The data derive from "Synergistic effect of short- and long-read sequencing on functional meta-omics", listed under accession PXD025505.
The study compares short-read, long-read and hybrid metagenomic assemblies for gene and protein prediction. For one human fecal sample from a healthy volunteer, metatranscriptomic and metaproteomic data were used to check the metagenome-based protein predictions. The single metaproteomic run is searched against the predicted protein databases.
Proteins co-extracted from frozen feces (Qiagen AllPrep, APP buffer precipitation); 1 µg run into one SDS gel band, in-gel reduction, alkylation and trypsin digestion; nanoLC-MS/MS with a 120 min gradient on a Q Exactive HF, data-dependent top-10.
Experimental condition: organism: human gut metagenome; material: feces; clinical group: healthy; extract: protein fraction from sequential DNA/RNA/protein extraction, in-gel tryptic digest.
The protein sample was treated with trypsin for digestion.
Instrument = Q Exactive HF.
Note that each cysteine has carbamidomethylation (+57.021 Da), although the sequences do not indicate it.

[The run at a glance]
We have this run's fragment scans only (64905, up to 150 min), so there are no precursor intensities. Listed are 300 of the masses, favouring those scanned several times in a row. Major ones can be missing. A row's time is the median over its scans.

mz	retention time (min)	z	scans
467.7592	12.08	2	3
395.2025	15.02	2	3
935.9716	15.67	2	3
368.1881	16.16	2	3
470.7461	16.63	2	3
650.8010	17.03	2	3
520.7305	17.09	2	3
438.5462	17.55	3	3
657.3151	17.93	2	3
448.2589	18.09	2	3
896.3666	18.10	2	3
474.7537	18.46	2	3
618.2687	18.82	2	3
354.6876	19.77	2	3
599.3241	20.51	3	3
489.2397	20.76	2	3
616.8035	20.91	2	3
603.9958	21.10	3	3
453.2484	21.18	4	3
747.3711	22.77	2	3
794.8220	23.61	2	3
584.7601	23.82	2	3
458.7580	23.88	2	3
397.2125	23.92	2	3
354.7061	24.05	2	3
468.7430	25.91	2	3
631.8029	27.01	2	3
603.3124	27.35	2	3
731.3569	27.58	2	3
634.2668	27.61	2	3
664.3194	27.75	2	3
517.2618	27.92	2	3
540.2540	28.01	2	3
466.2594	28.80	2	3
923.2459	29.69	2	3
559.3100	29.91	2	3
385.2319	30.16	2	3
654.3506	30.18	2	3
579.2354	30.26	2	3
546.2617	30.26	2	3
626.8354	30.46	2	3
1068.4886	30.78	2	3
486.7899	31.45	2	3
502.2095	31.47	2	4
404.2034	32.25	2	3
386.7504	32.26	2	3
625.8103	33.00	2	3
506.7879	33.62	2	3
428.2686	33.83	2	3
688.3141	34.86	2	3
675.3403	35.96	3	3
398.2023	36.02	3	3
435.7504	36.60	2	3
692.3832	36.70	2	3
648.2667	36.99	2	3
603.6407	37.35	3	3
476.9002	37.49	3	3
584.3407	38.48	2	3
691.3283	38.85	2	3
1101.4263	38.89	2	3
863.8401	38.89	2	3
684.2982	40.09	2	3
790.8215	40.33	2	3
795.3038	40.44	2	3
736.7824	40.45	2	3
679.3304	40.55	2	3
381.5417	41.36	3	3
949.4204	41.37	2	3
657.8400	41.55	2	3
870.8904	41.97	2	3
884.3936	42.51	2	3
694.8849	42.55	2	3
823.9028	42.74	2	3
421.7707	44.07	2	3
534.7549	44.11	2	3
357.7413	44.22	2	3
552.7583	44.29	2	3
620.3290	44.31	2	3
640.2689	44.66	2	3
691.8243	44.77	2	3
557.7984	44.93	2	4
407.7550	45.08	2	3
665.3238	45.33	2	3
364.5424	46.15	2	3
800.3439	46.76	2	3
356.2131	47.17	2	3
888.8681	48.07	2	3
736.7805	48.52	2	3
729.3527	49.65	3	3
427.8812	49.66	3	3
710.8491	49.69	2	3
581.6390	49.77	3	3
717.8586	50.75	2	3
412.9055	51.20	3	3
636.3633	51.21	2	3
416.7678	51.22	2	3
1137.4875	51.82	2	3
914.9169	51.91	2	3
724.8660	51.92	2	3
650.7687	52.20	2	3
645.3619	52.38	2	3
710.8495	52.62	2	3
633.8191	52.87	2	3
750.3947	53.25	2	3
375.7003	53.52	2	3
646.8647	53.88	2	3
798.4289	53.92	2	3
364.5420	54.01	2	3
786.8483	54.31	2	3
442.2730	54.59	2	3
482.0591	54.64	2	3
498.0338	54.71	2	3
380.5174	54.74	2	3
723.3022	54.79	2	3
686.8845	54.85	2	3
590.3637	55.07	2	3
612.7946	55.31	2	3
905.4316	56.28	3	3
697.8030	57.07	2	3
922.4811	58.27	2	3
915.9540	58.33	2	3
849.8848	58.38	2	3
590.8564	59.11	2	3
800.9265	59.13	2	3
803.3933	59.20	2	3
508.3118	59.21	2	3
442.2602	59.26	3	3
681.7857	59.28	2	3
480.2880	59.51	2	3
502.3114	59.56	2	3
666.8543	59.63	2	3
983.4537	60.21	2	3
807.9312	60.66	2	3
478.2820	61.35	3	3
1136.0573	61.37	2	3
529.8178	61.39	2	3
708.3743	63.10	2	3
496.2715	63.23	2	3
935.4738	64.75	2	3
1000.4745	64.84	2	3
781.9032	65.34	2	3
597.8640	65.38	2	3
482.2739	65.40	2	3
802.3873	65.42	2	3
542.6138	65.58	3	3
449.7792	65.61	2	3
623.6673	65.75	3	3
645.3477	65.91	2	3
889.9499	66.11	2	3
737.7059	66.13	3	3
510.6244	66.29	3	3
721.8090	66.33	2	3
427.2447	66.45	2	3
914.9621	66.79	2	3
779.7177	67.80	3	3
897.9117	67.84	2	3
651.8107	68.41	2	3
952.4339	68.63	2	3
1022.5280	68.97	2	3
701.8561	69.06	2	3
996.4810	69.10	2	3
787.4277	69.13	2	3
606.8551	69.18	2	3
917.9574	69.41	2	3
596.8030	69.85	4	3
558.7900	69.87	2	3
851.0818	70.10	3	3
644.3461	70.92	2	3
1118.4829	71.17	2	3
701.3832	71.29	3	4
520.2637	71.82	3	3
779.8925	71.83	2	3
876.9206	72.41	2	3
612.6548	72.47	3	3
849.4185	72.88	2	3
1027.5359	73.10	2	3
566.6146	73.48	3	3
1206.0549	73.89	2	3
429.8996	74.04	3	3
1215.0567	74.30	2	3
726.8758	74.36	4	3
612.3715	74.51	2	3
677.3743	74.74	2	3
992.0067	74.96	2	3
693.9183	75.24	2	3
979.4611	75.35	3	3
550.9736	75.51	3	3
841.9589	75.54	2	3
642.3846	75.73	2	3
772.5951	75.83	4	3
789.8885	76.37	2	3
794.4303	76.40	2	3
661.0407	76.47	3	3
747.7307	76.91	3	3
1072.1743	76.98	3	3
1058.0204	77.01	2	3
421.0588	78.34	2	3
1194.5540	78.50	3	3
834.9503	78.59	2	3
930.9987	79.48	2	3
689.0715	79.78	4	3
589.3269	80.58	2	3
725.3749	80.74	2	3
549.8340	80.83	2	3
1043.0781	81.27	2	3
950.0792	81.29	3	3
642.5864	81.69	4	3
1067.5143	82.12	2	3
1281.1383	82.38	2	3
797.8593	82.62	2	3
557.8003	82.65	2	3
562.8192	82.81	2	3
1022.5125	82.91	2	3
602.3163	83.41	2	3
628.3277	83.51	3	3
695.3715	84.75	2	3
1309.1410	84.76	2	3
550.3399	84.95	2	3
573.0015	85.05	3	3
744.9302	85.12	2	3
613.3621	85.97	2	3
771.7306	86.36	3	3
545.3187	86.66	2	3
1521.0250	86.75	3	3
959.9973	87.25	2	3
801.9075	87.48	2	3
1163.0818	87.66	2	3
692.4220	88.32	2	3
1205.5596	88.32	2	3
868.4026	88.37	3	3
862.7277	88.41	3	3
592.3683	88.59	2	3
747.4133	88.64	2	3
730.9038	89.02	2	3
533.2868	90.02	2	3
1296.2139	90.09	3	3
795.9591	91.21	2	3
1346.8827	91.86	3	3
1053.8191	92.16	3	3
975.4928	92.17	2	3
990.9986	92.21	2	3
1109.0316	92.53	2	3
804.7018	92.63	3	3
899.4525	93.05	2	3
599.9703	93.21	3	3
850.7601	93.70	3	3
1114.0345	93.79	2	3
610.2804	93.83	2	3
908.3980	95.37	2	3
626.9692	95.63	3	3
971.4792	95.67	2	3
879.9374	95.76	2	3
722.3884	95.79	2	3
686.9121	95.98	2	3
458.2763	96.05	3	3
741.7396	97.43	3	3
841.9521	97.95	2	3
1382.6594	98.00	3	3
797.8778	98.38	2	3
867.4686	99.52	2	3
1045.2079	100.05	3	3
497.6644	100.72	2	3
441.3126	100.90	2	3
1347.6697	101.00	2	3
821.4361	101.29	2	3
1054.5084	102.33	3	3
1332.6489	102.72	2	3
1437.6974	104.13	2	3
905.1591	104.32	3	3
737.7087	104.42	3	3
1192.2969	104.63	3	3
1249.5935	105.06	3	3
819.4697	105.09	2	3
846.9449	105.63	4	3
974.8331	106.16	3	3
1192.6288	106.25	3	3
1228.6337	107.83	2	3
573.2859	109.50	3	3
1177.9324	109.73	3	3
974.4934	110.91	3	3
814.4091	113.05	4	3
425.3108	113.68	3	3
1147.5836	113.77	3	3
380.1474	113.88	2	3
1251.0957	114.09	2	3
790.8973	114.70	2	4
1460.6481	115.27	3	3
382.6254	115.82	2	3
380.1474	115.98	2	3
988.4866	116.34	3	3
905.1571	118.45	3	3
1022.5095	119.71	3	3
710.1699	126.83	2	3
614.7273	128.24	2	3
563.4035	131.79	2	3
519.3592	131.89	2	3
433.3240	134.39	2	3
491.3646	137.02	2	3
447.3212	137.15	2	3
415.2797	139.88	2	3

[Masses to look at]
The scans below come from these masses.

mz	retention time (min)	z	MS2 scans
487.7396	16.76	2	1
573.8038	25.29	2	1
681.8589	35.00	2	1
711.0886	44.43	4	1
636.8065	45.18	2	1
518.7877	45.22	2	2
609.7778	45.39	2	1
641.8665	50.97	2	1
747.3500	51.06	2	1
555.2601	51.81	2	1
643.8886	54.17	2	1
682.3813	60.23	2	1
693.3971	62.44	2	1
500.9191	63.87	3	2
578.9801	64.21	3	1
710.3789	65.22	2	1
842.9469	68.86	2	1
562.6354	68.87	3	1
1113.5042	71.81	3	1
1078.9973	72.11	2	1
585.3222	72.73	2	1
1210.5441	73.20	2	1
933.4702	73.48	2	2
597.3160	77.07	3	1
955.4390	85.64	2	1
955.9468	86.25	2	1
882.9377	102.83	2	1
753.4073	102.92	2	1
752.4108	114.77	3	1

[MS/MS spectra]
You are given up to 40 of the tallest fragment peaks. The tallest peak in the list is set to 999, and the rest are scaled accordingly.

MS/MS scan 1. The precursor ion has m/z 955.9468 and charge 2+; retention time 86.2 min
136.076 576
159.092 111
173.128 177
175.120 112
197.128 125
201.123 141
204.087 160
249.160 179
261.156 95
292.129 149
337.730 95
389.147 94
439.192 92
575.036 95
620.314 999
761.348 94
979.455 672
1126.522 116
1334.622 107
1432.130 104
Candidate: SLEYQYFPFDPQGYR selected as M+1 (90%)
Fragment annotation: immonium Y at 136.08, a(2)+ at 173.13, y(1)+ at 175.12, b(2)+ at 201.12, internal YQ at 292.13, y(5)+ at 620.31, y(8)+ at 979.46, y(9)+ at 1126.52

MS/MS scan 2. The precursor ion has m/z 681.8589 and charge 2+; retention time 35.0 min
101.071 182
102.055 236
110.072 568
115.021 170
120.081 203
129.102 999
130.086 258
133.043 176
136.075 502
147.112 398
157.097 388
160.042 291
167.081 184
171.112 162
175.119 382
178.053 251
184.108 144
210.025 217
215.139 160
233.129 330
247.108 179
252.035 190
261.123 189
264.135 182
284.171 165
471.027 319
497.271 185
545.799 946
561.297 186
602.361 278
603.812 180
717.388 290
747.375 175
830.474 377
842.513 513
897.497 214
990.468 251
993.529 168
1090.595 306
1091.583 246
Candidate: GVDPYLDKEAVR selected as M+1 (99%)
Fragment annotation: immonium E at 102.06, a(2)+ at 129.10, immonium Y at 136.08, b(2)+ at 157.10, internal AV at 171.11, y(1)+ at 175.12, internal PY-CO at 233.13, internal PY at 261.12, y(8)++ at 497.27, y(9)++ at 545.80, y(5)+ at 602.36, y(6)+ at 717.39, y(7)+ at 830.47, y(8)+ at 993.53, y(9)+ at 1090.60

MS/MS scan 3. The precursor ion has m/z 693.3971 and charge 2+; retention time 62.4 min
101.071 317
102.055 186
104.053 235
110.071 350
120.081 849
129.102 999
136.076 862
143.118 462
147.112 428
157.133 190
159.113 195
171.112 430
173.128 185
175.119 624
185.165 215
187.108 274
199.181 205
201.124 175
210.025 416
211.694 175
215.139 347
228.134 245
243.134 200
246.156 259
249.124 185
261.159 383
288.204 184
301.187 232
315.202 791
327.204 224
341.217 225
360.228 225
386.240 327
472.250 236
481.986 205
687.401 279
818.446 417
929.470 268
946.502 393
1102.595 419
Candidate: GLIGVQMSTIAPAK (99%)
Fragment annotation: immonium Q at 101.07, immonium M at 104.05, y(1)-H2O+ at 129.10, a(2)+ at 143.12, y(1)+ at 147.11, b(2)+ at 171.11, y(2)-NH3+ at 201.12, y(3)+ at 315.20, b(4)+ at 341.22, y(4)+ at 386.24, y(7)+ at 687.40, y(8)+ at 818.45, y(9)-NH3+ at 929.47, y(9)+ at 946.50, y(11)+ at 1102.60

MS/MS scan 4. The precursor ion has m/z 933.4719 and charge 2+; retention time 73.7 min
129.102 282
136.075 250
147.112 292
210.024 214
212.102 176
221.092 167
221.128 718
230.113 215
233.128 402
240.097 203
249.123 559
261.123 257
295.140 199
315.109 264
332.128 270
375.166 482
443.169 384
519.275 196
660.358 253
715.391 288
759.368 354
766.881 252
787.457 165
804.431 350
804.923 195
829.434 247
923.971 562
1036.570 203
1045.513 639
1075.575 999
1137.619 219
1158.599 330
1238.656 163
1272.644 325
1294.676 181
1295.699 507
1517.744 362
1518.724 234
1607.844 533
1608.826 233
Candidate: YGLPYNLTDNPVAETAK (99%)
Fragment annotation: y(1)-H2O+ at 129.10, immonium Y at 136.08, y(1)+ at 147.11, b(2)+ at 221.09, internal PYN at 375.17, y(5)+ at 519.28, y(7)+ at 715.39, y(14)++ at 766.88, y(8)+ at 829.43, y(10)+ at 1045.51, y(11)+ at 1158.60, y(12)+ at 1272.64

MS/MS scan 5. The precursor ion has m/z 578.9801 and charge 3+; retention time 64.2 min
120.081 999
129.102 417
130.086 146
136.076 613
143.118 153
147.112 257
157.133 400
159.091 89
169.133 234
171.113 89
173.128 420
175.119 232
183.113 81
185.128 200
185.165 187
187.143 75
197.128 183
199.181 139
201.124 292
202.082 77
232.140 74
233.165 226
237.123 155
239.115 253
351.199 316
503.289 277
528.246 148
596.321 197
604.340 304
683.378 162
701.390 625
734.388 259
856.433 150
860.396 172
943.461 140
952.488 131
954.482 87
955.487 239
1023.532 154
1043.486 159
Candidate: KITYPMLADPTGALSR selected as M+1 (90%)
Fragment annotation: immonium Y at 136.08, y(1)+ at 175.12, y(7)++ at 351.20, y(5)+ at 503.29, internal PMLAD at 528.25, y(6)+ at 604.34, y(7)-H2O+ at 683.38, y(7)+ at 701.39, b(6)+ at 734.39

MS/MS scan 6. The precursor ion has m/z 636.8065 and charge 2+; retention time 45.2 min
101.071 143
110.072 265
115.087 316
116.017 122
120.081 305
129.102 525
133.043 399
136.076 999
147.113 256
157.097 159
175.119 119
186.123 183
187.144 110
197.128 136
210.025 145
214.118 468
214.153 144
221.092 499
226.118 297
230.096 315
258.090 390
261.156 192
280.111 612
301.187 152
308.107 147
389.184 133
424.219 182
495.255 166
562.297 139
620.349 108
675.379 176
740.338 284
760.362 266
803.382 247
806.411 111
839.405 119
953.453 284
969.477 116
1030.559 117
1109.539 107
Candidate: YGVNVNMAYNK (99%)
Fragment annotation: y(1)-H2O+ at 129.10, immonium Y at 136.08, y(1)+ at 147.11, b(2)+ at 221.09, y(2)+ at 261.16, y(3)+ at 424.22, y(4)+ at 495.26, y(6)+ at 740.34, y(7)+ at 839.41, y(8)+ at 953.45, y(10)+ at 1109.54
Another precursor seems to contribute: CFPCPSGGCPQMGHYADRYPGK (4+), giving y(3)+ at 301.19, b(2)+ at 308.11, y(5)+ at 620.35, y(7)+ at 806.41, y(8)+ at 969.48

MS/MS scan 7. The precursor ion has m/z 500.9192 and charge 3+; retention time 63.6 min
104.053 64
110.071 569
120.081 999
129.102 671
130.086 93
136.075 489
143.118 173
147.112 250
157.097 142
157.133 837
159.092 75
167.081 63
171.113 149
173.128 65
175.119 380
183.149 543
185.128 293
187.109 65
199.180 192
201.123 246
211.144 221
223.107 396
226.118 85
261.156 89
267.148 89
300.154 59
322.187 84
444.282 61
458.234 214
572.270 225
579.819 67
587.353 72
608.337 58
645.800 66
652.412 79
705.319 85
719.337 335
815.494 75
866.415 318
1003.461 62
Candidate: PLVGMHFFNPADR (99%)
Fragment annotation: immonium M at 104.05, immonium H at 110.07, immonium F at 120.08, internal VG-CO at 129.10, internal VG at 157.10, y(1)+ at 175.12, a(2)+ at 183.15, b(2)+ at 211.14, y(4)+ at 458.23, y(5)+ at 572.27, y(11)++ at 645.80, y(6)+ at 719.34, y(7)+ at 866.42, y(8)+ at 1003.46

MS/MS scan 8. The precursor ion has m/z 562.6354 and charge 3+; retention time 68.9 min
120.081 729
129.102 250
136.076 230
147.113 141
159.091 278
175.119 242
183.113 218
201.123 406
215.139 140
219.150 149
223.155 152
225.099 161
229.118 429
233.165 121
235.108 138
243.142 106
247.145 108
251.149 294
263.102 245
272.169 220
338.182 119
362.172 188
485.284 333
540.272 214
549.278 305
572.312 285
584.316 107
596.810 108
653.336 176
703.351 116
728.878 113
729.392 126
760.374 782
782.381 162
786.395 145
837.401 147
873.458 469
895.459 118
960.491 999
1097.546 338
Candidate: IDFVLHSIGMSPNVR selected as M+1 (99%)
Fragment annotation: immonium F at 120.08, y(1)+ at 175.12, a(2)+ at 201.12, internal FV-CO at 219.15, internal LH-CO at 223.16, internal HS at 225.10, b(2)+ at 229.12, internal DF-CO at 235.11, y(4)++ at 243.14, internal FV at 247.15, internal LH at 251.15, internal DF at 263.10, internal LHS at 338.18, internal DFV at 362.17, y(4)+ at 485.28, y(10)-H2O++ at 540.27, y(10)++ at 549.28, y(5)+ at 572.31, y(11)-H2O++ at 596.81, y(6)+ at 703.35, y(13)++ at 728.88, y(7)+ at 760.37, y(14)++ at 786.40, y(8)+ at 873.46, y(9)+ at 960.49, y(10)+ at 1097.55

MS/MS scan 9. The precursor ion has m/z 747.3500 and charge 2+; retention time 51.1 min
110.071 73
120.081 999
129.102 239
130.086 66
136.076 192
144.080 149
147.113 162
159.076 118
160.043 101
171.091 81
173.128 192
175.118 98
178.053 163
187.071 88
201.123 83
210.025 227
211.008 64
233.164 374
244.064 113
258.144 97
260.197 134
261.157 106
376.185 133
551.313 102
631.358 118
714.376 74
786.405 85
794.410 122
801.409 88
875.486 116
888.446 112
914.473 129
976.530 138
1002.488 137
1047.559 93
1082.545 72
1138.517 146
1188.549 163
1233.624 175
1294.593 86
Candidate: TGFGENSSYYQLK (99%)
Fragment annotation: immonium F at 120.08, y(1)-H2O+ at 129.10, y(1)-NH3+ at 130.09, immonium Y at 136.08, y(1)+ at 147.11, b(2)+ at 159.08, y(2)+ at 260.20, y(4)+ at 551.31, y(5)+ at 714.38, y(6)+ at 801.41, y(7)+ at 888.45, y(8)+ at 1002.49, y(10)+ at 1188.55

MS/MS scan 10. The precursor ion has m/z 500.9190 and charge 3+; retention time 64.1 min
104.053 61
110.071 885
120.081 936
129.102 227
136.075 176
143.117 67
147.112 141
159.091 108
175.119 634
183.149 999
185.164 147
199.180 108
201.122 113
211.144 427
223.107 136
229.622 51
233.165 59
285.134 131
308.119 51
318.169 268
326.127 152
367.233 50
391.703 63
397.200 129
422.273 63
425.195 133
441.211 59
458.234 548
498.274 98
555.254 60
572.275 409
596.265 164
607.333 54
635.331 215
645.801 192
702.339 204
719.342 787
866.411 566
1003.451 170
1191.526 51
Same precursor as scan 7. Recurring here: scan 7's b(2)+, y(1)+, y(4)+, y(5)+, y(6)+, y(7)+ and y(11)++.
Candidate: PLVGMHFFNPADR (99%)
Fragment annotation: immonium M at 104.05, immonium H at 110.07, immonium F at 120.08, y(1)+ at 175.12, a(2)+ at 183.15, b(2)+ at 211.14, y(4)++ at 229.62, internal HF at 285.13, b(6)++ at 318.17, internal GMH at 326.13, b(4)+ at 367.23, b(7)++ at 391.70, y(7)-NH3++ at 425.20, y(4)-NH3+ at 441.21, y(4)+ at 458.23, b(5)+ at 498.27, y(5)-NH3+ at 555.25, y(5)+ at 572.28, y(10)++ at 596.27, a(6)+ at 607.33, b(6)+ at 635.33, y(11)++ at 645.80, y(12)++ at 702.34, y(6)+ at 719.34, y(7)+ at 866.41, y(10)+ at 1191.53

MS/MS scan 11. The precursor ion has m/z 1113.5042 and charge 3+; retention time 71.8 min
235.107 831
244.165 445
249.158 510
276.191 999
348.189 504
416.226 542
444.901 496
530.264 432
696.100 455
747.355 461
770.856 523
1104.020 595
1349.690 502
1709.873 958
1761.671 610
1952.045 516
Candidate: unknown

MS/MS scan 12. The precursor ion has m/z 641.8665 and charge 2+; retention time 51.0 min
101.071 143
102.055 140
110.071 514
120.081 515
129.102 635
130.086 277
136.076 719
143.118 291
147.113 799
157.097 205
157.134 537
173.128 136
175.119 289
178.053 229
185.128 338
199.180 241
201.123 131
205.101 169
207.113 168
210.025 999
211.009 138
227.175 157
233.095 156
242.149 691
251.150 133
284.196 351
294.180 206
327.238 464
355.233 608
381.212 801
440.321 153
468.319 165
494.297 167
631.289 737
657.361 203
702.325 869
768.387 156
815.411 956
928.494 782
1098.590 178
Candidate: AIGIILAGGNNNR (99%)
Fragment annotation: a(2)+ at 157.13, y(1)+ at 175.12, b(2)+ at 185.13, b(3)+ at 242.15, internal IGI at 284.20, a(4)+ at 327.24, b(4)+ at 355.23, a(5)+ at 440.32, b(5)+ at 468.32, y(6)+ at 631.29, y(7)+ at 702.33, y(8)+ at 815.41, y(9)+ at 928.49, y(11)+ at 1098.59

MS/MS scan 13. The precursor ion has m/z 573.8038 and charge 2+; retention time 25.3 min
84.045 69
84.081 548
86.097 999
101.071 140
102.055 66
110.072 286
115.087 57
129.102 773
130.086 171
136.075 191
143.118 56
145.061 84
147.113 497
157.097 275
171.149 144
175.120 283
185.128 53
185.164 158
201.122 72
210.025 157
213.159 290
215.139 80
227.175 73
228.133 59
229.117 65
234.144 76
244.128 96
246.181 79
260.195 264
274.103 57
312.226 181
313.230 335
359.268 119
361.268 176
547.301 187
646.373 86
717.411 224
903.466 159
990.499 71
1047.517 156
Candidate: VGSGEAVETAVK (99%)
Fragment annotation: immonium E-H2O at 84.05, immonium K-NH3 at 84.08, immonium E at 102.06, a(2)+ at 129.10, y(1)-NH3+ at 130.09, y(1)+ at 147.11, b(2)+ at 157.10, b(3)+ at 244.13, y(2)+ at 246.18, internal SGE at 274.10, y(5)+ at 547.30, y(6)+ at 646.37, y(7)+ at 717.41, y(9)+ at 903.47, y(10)+ at 990.50, y(11)+ at 1047.52

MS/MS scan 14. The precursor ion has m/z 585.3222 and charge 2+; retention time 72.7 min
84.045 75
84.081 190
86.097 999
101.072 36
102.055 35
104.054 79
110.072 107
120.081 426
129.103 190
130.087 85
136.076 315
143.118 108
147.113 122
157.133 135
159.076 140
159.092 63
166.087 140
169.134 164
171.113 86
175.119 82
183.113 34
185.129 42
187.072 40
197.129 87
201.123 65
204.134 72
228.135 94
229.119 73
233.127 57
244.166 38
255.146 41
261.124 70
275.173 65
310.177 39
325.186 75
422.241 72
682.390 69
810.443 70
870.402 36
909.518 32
Candidate: YPVQFLFAGK (80%) or YPVQFIFAGK (15%)
Fragment annotation for the leading candidate: immonium Q-NH3 at 84.05, immonium K-NH3 at 84.08, immonium L/I at 86.10, immonium Q at 101.07, immonium F at 120.08, y(1)-H2O+ at 129.10, y(1)-NH3+ at 130.09, immonium Y at 136.08, y(1)+ at 147.11, internal PV-CO at 169.13, internal PV at 197.13, y(2)+ at 204.13, internal VQ at 228.14, a(2)+ at 233.13, b(2)+ at 261.12, y(3)+ at 275.17, internal PVQ at 325.19, y(4)+ at 422.24, y(6)+ at 682.39, y(7)+ at 810.44, y(8)+ at 909.52

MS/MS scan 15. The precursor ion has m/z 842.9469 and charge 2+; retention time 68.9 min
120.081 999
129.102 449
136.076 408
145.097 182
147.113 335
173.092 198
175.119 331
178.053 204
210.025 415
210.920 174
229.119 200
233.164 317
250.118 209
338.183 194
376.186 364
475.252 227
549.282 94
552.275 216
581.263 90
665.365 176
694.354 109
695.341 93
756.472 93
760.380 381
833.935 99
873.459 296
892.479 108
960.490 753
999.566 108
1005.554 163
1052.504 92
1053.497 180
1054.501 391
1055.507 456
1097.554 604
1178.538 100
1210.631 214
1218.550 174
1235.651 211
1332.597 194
Candidate: IDFVLHSIGMSPNVR (99%)
Fragment annotation: immonium F at 120.08, y(1)+ at 175.12, b(2)+ at 229.12, internal LHS at 338.18, b(3)+ at 376.19, b(4)+ at 475.25, y(10)++ at 549.28, y(7)+ at 760.38, p-H2O++ at 833.94, y(8)+ at 873.46, y(9)+ at 960.49, y(10)+ at 1097.55, y(11)+ at 1210.63

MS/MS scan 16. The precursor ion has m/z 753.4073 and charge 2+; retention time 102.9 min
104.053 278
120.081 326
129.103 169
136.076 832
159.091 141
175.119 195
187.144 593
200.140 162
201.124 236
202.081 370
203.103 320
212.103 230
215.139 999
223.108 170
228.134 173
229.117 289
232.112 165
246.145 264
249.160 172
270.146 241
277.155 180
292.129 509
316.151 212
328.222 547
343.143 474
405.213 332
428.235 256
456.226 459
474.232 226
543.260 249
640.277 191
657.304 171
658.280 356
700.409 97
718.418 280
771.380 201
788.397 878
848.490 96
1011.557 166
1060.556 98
Candidate: TLLYQVPGGMLSNL (85%)
Fragment annotation: immonium M at 104.05, immonium Y at 136.08, a(2)+ at 187.14, internal LS at 201.12, internal SN at 202.08, internal PGG at 212.10, b(2)+ at 215.14, y(2)-H2O+ at 228.13, y(2)-NH3+ at 229.12, y(2)+ at 246.15, internal LY-CO at 249.16, internal LY at 277.16, internal YQ at 292.13, y(3)-NH3+ at 316.15, b(3)+ at 328.22, internal PGGM at 343.14, internal LYQ at 405.21, internal PGGML at 456.23, internal PGGMLS at 543.26, b(6)-H2O+ at 700.41, b(6)+ at 718.42, y(8)-NH3+ at 771.38, y(8)+ at 788.40, b(10)+ at 1060.56

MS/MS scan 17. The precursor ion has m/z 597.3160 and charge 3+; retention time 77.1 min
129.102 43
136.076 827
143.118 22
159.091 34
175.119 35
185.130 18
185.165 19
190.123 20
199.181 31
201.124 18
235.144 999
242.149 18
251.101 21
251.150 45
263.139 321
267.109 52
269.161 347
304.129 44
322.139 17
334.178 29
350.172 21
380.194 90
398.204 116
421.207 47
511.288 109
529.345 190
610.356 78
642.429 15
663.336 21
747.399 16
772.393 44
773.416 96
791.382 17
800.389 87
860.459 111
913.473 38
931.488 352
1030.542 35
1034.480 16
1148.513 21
Candidate: KSLDFAEAGDNIGALLR (90%)
Fragment annotation: y(1)+ at 175.12, y(5)+ at 529.35, y(6)+ at 642.43, b(7)+ at 791.38, b(10)+ at 1034.48, b(11)+ at 1148.51

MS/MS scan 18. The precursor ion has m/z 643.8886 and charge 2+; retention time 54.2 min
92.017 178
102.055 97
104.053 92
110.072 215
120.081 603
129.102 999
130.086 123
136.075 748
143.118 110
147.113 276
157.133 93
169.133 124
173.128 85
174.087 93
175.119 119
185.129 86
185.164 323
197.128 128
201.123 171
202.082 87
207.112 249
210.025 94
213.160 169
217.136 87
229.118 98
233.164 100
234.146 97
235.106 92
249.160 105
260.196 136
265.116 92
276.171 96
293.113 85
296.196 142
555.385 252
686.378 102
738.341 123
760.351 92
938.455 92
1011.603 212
Candidate: FKDEIVPVVIK (80%)
Fragment annotation: immonium E at 102.06, immonium F at 120.08, y(1)-H2O+ at 129.10, y(1)-NH3+ at 130.09, y(1)+ at 147.11, y(2)+ at 260.20, b(2)+ at 276.17, internal VPV at 296.20, y(5)+ at 555.39, y(9)+ at 1011.60

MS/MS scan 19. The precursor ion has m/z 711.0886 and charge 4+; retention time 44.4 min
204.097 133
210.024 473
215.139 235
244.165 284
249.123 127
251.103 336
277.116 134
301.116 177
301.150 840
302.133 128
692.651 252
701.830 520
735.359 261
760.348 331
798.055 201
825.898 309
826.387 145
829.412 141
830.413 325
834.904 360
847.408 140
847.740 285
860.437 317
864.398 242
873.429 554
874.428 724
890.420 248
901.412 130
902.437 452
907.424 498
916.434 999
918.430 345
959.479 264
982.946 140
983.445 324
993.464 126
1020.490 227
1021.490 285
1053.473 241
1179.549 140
Candidate: TAEFLWQEGHTAHATREEAEAEAQK selected as M+1 (65%)
Fragment annotation: b(3)+ at 302.13, y(13)++ at 735.36, y(20)+++ at 760.35, y(21)+++ at 798.06, y(17)++ at 918.43, y(18)++ at 982.95, b(17)++ at 983.45

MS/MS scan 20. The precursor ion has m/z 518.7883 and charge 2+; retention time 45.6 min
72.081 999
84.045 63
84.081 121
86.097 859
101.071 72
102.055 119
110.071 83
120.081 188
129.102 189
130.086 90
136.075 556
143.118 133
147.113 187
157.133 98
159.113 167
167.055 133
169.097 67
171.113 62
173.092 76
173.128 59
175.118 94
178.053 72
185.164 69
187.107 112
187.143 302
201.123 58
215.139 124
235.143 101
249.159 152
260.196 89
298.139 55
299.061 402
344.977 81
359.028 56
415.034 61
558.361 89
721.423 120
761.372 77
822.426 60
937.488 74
Candidate: LSDYNALLK (80%)
Fragment annotation: immonium K-NH3 at 84.08, immonium L/I at 86.10, y(1)-H2O+ at 129.10, y(1)-NH3+ at 130.09, immonium Y at 136.08, y(1)+ at 147.11, a(2)+ at 173.13, b(2)+ at 201.12, y(2)+ at 260.20, b(3)-H2O+ at 298.14, y(5)+ at 558.36, y(6)+ at 721.42

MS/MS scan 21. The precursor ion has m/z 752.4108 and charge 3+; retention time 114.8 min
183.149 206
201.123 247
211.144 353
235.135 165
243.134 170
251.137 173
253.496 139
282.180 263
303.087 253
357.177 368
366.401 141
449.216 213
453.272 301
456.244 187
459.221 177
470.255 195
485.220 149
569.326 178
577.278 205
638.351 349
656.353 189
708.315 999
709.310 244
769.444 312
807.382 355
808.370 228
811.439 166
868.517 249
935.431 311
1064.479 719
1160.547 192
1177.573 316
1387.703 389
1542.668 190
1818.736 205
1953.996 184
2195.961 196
Candidate: ISVIQDLVPLLEQVMQNGMK (99%)
Fragment annotation: internal PL-CO at 183.15, b(2)+ at 201.12, internal PL at 211.14, internal LE at 243.13, b(3)-H2O+ at 282.18, internal IQD at 357.18, y(4)+ at 449.22, internal PLLE at 453.27, internal VIQD at 456.24, y(5)+ at 577.28, b(6)-H2O+ at 638.35, b(6)+ at 656.35, y(6)+ at 708.32, b(7)+ at 769.44, y(7)+ at 807.38, b(8)+ at 868.52, y(8)+ at 935.43, y(9)+ at 1064.48, y(10)-NH3+ at 1160.55, y(10)+ at 1177.57, y(12)+ at 1387.70

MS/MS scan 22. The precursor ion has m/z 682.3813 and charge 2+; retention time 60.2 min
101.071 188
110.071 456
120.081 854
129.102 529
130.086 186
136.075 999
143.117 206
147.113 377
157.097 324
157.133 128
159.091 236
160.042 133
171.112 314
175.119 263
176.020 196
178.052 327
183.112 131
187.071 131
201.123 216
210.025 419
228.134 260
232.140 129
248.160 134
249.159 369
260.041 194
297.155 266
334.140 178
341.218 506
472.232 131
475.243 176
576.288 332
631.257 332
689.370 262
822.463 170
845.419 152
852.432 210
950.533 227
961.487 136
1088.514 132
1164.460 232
Candidate: VGASVQNVFTITK (99%)
Fragment annotation: immonium Q at 101.07, immonium F at 120.08, a(2)+ at 129.10, y(1)-NH3+ at 130.09, y(1)+ at 147.11, b(2)+ at 157.10, b(3)+ at 228.13, y(2)+ at 248.16, b(4)-H2O+ at 297.16, y(8)+ at 950.53

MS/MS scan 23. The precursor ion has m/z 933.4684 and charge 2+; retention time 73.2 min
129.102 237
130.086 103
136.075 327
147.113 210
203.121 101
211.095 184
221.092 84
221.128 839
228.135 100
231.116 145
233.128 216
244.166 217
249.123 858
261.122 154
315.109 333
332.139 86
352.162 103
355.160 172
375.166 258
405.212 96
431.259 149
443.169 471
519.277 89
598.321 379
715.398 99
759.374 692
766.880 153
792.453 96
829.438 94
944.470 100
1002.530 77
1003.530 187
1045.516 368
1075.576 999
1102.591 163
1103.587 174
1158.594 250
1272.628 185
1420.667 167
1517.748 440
The same precursor as scan 4. Shared peaks include that scan's y(1)+, y(5)+, y(7)+, y(8)+, y(10)+, y(11)+, y(12)+ and y(14)++.
Candidate: YGLPYNLTDNPVAETAK (99%)
Fragment annotation: y(1)-H2O+ at 129.10, y(1)-NH3+ at 130.09, immonium Y at 136.08, y(1)+ at 147.11, b(2)+ at 221.09, internal PYN at 375.17, y(5)+ at 519.28, y(7)+ at 715.40, y(14)++ at 766.88, y(8)+ at 829.44, y(9)+ at 944.47, y(10)+ at 1045.52, y(11)+ at 1158.59, y(12)+ at 1272.63

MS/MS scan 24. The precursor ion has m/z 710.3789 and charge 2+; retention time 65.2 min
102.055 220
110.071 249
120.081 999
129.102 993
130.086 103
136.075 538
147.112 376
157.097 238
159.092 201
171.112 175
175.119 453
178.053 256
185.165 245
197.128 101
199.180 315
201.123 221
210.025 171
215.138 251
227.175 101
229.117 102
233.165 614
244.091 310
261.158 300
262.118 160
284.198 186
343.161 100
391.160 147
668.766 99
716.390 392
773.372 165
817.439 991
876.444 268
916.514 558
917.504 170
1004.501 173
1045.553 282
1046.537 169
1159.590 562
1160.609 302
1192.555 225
Candidate: IFNEVTGEEILR (99%)
Fragment annotation: immonium E at 102.06, immonium F at 120.08, y(1)+ at 175.12, internal IL-CO at 199.18, internal VT at 201.12, internal IL at 227.18, internal EV at 229.12, a(2)+ at 233.17, internal NE at 244.09, b(2)+ at 261.16, internal FN at 262.12, internal NEV at 343.16, internal FNE at 391.16, y(6)+ at 716.39, y(7)+ at 817.44, y(8)+ at 916.51, y(9)+ at 1045.55, y(10)+ at 1159.59

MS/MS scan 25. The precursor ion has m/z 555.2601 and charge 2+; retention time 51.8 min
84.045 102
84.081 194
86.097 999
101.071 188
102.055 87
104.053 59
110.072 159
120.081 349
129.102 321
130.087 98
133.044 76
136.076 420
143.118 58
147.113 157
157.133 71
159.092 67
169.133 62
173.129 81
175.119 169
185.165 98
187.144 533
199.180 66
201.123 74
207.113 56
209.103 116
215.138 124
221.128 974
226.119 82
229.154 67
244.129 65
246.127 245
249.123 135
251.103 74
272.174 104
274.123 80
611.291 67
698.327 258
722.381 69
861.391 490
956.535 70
Candidate: TFYSCLYR (99%)
Fragment annotation: immonium L/I at 86.10, immonium F at 120.08, immonium C(cam) at 133.04, immonium Y at 136.08, y(1)+ at 175.12, a(2)+ at 221.13, internal CL-CO at 246.13, b(2)+ at 249.12, internal YS at 251.10, internal CL at 274.12, y(4)+ at 611.29, y(5)+ at 698.33, y(6)+ at 861.39

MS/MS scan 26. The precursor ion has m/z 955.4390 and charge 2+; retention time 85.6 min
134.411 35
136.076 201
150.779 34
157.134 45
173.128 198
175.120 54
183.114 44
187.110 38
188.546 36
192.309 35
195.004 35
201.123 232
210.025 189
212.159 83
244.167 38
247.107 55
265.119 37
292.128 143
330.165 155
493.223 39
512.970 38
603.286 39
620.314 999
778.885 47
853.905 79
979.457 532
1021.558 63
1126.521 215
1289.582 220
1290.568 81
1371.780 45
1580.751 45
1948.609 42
Candidate: SLEYQYFPFDPQGYR (99%)
Fragment annotation: immonium Y at 136.08, a(2)+ at 173.13, y(1)+ at 175.12, b(2)-H2O+ at 183.11, b(2)+ at 201.12, internal YQ at 292.13, b(3)+ at 330.17, b(4)+ at 493.22, b(5)-H2O+ at 603.29, y(5)+ at 620.31, y(8)+ at 979.46, y(9)+ at 1126.52, y(10)+ at 1289.58, b(10)+ at 1290.57

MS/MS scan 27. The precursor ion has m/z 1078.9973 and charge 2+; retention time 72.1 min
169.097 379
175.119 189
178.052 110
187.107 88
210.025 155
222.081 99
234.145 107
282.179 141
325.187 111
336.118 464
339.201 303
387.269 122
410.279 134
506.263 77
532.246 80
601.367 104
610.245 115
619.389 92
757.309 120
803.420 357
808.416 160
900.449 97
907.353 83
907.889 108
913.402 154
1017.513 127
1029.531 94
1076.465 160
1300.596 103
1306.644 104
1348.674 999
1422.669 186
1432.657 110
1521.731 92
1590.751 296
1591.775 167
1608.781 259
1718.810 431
Candidate: LTQHEDGWIYGVFCSESK selected as M+1 (90%)
Fragment annotation: y(2)+ at 234.15, b(3)-H2O+ at 325.19, b(9)-NH3++ at 532.25, y(5)+ at 610.25, y(6)+ at 757.31, y(8)+ at 913.40, y(9)+ at 1076.47, b(11)+ at 1300.60, y(12)+ at 1432.66

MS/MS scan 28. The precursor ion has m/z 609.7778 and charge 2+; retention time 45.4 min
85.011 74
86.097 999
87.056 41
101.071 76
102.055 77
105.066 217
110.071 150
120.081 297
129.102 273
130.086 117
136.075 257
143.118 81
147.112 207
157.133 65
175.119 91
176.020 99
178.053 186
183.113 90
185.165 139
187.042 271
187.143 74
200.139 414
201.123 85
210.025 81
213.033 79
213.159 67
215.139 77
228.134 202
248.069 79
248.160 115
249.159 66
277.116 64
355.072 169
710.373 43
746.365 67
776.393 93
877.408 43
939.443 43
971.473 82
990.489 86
Candidate: SCFNYALESK (90%)
Fragment annotation: immonium L/I at 86.10, immonium N at 87.06, immonium E at 102.06, immonium F at 120.08, y(1)-H2O+ at 129.10, y(1)-NH3+ at 130.09, immonium Y at 136.08, y(1)+ at 147.11, b(2)+ at 248.07, y(6)+ at 710.37, y(8)+ at 971.47

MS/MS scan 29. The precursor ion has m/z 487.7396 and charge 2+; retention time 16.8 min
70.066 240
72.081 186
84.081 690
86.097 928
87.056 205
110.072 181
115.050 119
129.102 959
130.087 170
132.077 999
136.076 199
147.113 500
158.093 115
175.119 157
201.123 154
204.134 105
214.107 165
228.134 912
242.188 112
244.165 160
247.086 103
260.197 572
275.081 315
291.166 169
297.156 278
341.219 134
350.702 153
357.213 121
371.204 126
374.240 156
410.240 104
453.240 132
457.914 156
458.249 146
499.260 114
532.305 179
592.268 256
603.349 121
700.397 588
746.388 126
Candidate: NCPAGAISGK (99%)
Fragment annotation: immonium P at 70.07, immonium K-NH3 at 84.08, immonium L/I at 86.10, a(1)+ at 87.06, y(1)-H2O+ at 129.10, y(1)-NH3+ at 130.09, y(1)+ at 147.11, y(2)+ at 204.13, a(2)+ at 247.09, b(2)+ at 275.08, y(3)+ at 291.17, internal PAGA at 297.16, y(8)++ at 350.70, internal PAGAI at 410.24, y(6)+ at 532.31, y(7)+ at 603.35, y(8)+ at 700.40

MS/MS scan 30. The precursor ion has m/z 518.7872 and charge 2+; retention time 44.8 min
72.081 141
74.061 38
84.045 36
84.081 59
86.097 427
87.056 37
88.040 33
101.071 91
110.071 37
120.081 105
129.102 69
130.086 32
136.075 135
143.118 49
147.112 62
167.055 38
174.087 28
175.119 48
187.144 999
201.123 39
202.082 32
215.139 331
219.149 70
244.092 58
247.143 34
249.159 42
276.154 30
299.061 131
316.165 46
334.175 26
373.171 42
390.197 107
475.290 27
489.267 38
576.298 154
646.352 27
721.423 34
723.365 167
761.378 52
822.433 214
Candidate: TIVFSVNEK (99%)
Fragment annotation: immonium V at 72.08, a(1)+ at 74.06, immonium E-H2O at 84.05, immonium K-NH3 at 84.08, immonium L/I at 86.10, immonium N at 87.06, immonium F at 120.08, y(1)-H2O+ at 129.10, y(1)-NH3+ at 130.09, y(1)+ at 147.11, a(2)+ at 187.14, b(2)+ at 215.14, internal VF-CO at 219.15, internal NE at 244.09, internal VF at 247.14, y(2)+ at 276.15, internal VFS-H2O at 316.17, internal VFS at 334.18, y(3)-NH3+ at 373.17, y(3)+ at 390.20, y(4)+ at 489.27, y(5)+ at 576.30, y(6)+ at 723.37, y(7)+ at 822.43

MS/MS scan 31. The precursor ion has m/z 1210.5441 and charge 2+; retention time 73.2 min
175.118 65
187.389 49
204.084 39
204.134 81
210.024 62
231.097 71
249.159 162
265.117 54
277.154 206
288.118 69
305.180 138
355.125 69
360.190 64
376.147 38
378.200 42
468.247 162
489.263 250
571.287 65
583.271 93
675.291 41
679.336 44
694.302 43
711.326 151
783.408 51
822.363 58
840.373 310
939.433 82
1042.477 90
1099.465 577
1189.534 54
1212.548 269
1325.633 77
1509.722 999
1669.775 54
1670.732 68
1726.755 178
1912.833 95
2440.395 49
Candidate: LYTEGEGCPSLICVEQDYTGK selected as M+1 (99%)
Fragment annotation: y(2)+ at 204.13, internal TE at 231.10, a(2)+ at 249.16, internal YT at 265.12, b(2)+ at 277.15, internal TEG at 288.12, y(3)+ at 305.18, b(3)-H2O+ at 360.19, b(3)+ at 378.20, y(4)+ at 468.25, internal PSLIC at 571.29, y(5)+ at 583.27, b(6)-H2O+ at 675.29, y(6)-NH3+ at 694.30, y(6)+ at 711.33, y(7)-H2O+ at 822.36, y(7)+ at 840.37, y(8)+ at 939.43, y(9)+ at 1099.47, y(10)+ at 1212.55, y(11)+ at 1325.63, y(13)+ at 1509.72, y(15)+ at 1726.76, y(17)+ at 1912.83

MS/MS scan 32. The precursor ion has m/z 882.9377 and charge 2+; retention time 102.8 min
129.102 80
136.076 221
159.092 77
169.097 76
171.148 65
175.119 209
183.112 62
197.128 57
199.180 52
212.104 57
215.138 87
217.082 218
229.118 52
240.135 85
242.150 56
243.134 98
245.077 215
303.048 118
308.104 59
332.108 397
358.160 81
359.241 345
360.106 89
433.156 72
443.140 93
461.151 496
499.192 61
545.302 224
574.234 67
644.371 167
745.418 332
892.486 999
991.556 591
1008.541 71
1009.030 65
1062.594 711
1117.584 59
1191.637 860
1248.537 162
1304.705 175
Candidate: TDDELEAVFTVADALR (99%)
Fragment annotation: y(1)+ at 175.12, internal EL-CO at 215.14, b(2)+ at 217.08, internal EL at 243.13, internal DE at 245.08, b(3)+ at 332.11, internal DEL at 358.16, y(3)+ at 359.24, internal DDE at 360.11, a(4)+ at 433.16, b(4)-H2O+ at 443.14, b(4)+ at 461.15, y(5)+ at 545.30, b(5)+ at 574.23, y(6)+ at 644.37, y(7)+ at 745.42, y(8)+ at 892.49, y(9)+ at 991.56, y(10)+ at 1062.59, y(11)+ at 1191.64, y(12)+ at 1304.71

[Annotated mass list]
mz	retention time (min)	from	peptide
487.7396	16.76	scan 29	NCPAGAISGK
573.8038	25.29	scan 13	VGSGEAVETAVK
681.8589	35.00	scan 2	GVDPYLDKEAVR selected as M+1
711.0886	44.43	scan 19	TAEFLWQEGHTAHATREEAEAEAQK selected as M+1 (uncertain)
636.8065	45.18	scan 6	YGVNVNMAYNK
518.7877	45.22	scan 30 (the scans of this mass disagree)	TIVFSVNEK
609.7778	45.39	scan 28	SCFNYALESK
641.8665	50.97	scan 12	AIGIILAGGNNNR
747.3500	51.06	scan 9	TGFGENSSYYQLK
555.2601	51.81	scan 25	TFYSCLYR
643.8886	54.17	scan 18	FKDEIVPVVIK (uncertain)
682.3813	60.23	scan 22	VGASVQNVFTITK
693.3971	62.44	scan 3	GLIGVQMSTIAPAK
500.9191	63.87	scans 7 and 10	PLVGMHFFNPADR
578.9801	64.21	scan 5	KITYPMLADPTGALSR selected as M+1
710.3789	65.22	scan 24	IFNEVTGEEILR
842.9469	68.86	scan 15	IDFVLHSIGMSPNVR
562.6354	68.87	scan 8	IDFVLHSIGMSPNVR selected as M+1
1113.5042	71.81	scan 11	unknown
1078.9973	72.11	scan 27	LTQHEDGWIYGVFCSESK selected as M+1
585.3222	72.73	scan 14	YPVQFLFAGK (I or L uncertain)
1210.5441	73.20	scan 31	LYTEGEGCPSLICVEQDYTGK selected as M+1
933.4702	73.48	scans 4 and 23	YGLPYNLTDNPVAETAK
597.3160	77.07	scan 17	KSLDFAEAGDNIGALLR
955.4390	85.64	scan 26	SLEYQYFPFDPQGYR
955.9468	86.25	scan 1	SLEYQYFPFDPQGYR selected as M+1
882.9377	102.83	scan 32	TDDELEAVFTVADALR
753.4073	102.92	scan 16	TLLYQVPGGMLSNL
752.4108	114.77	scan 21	ISVIQDLVPLLEQVMQNGMK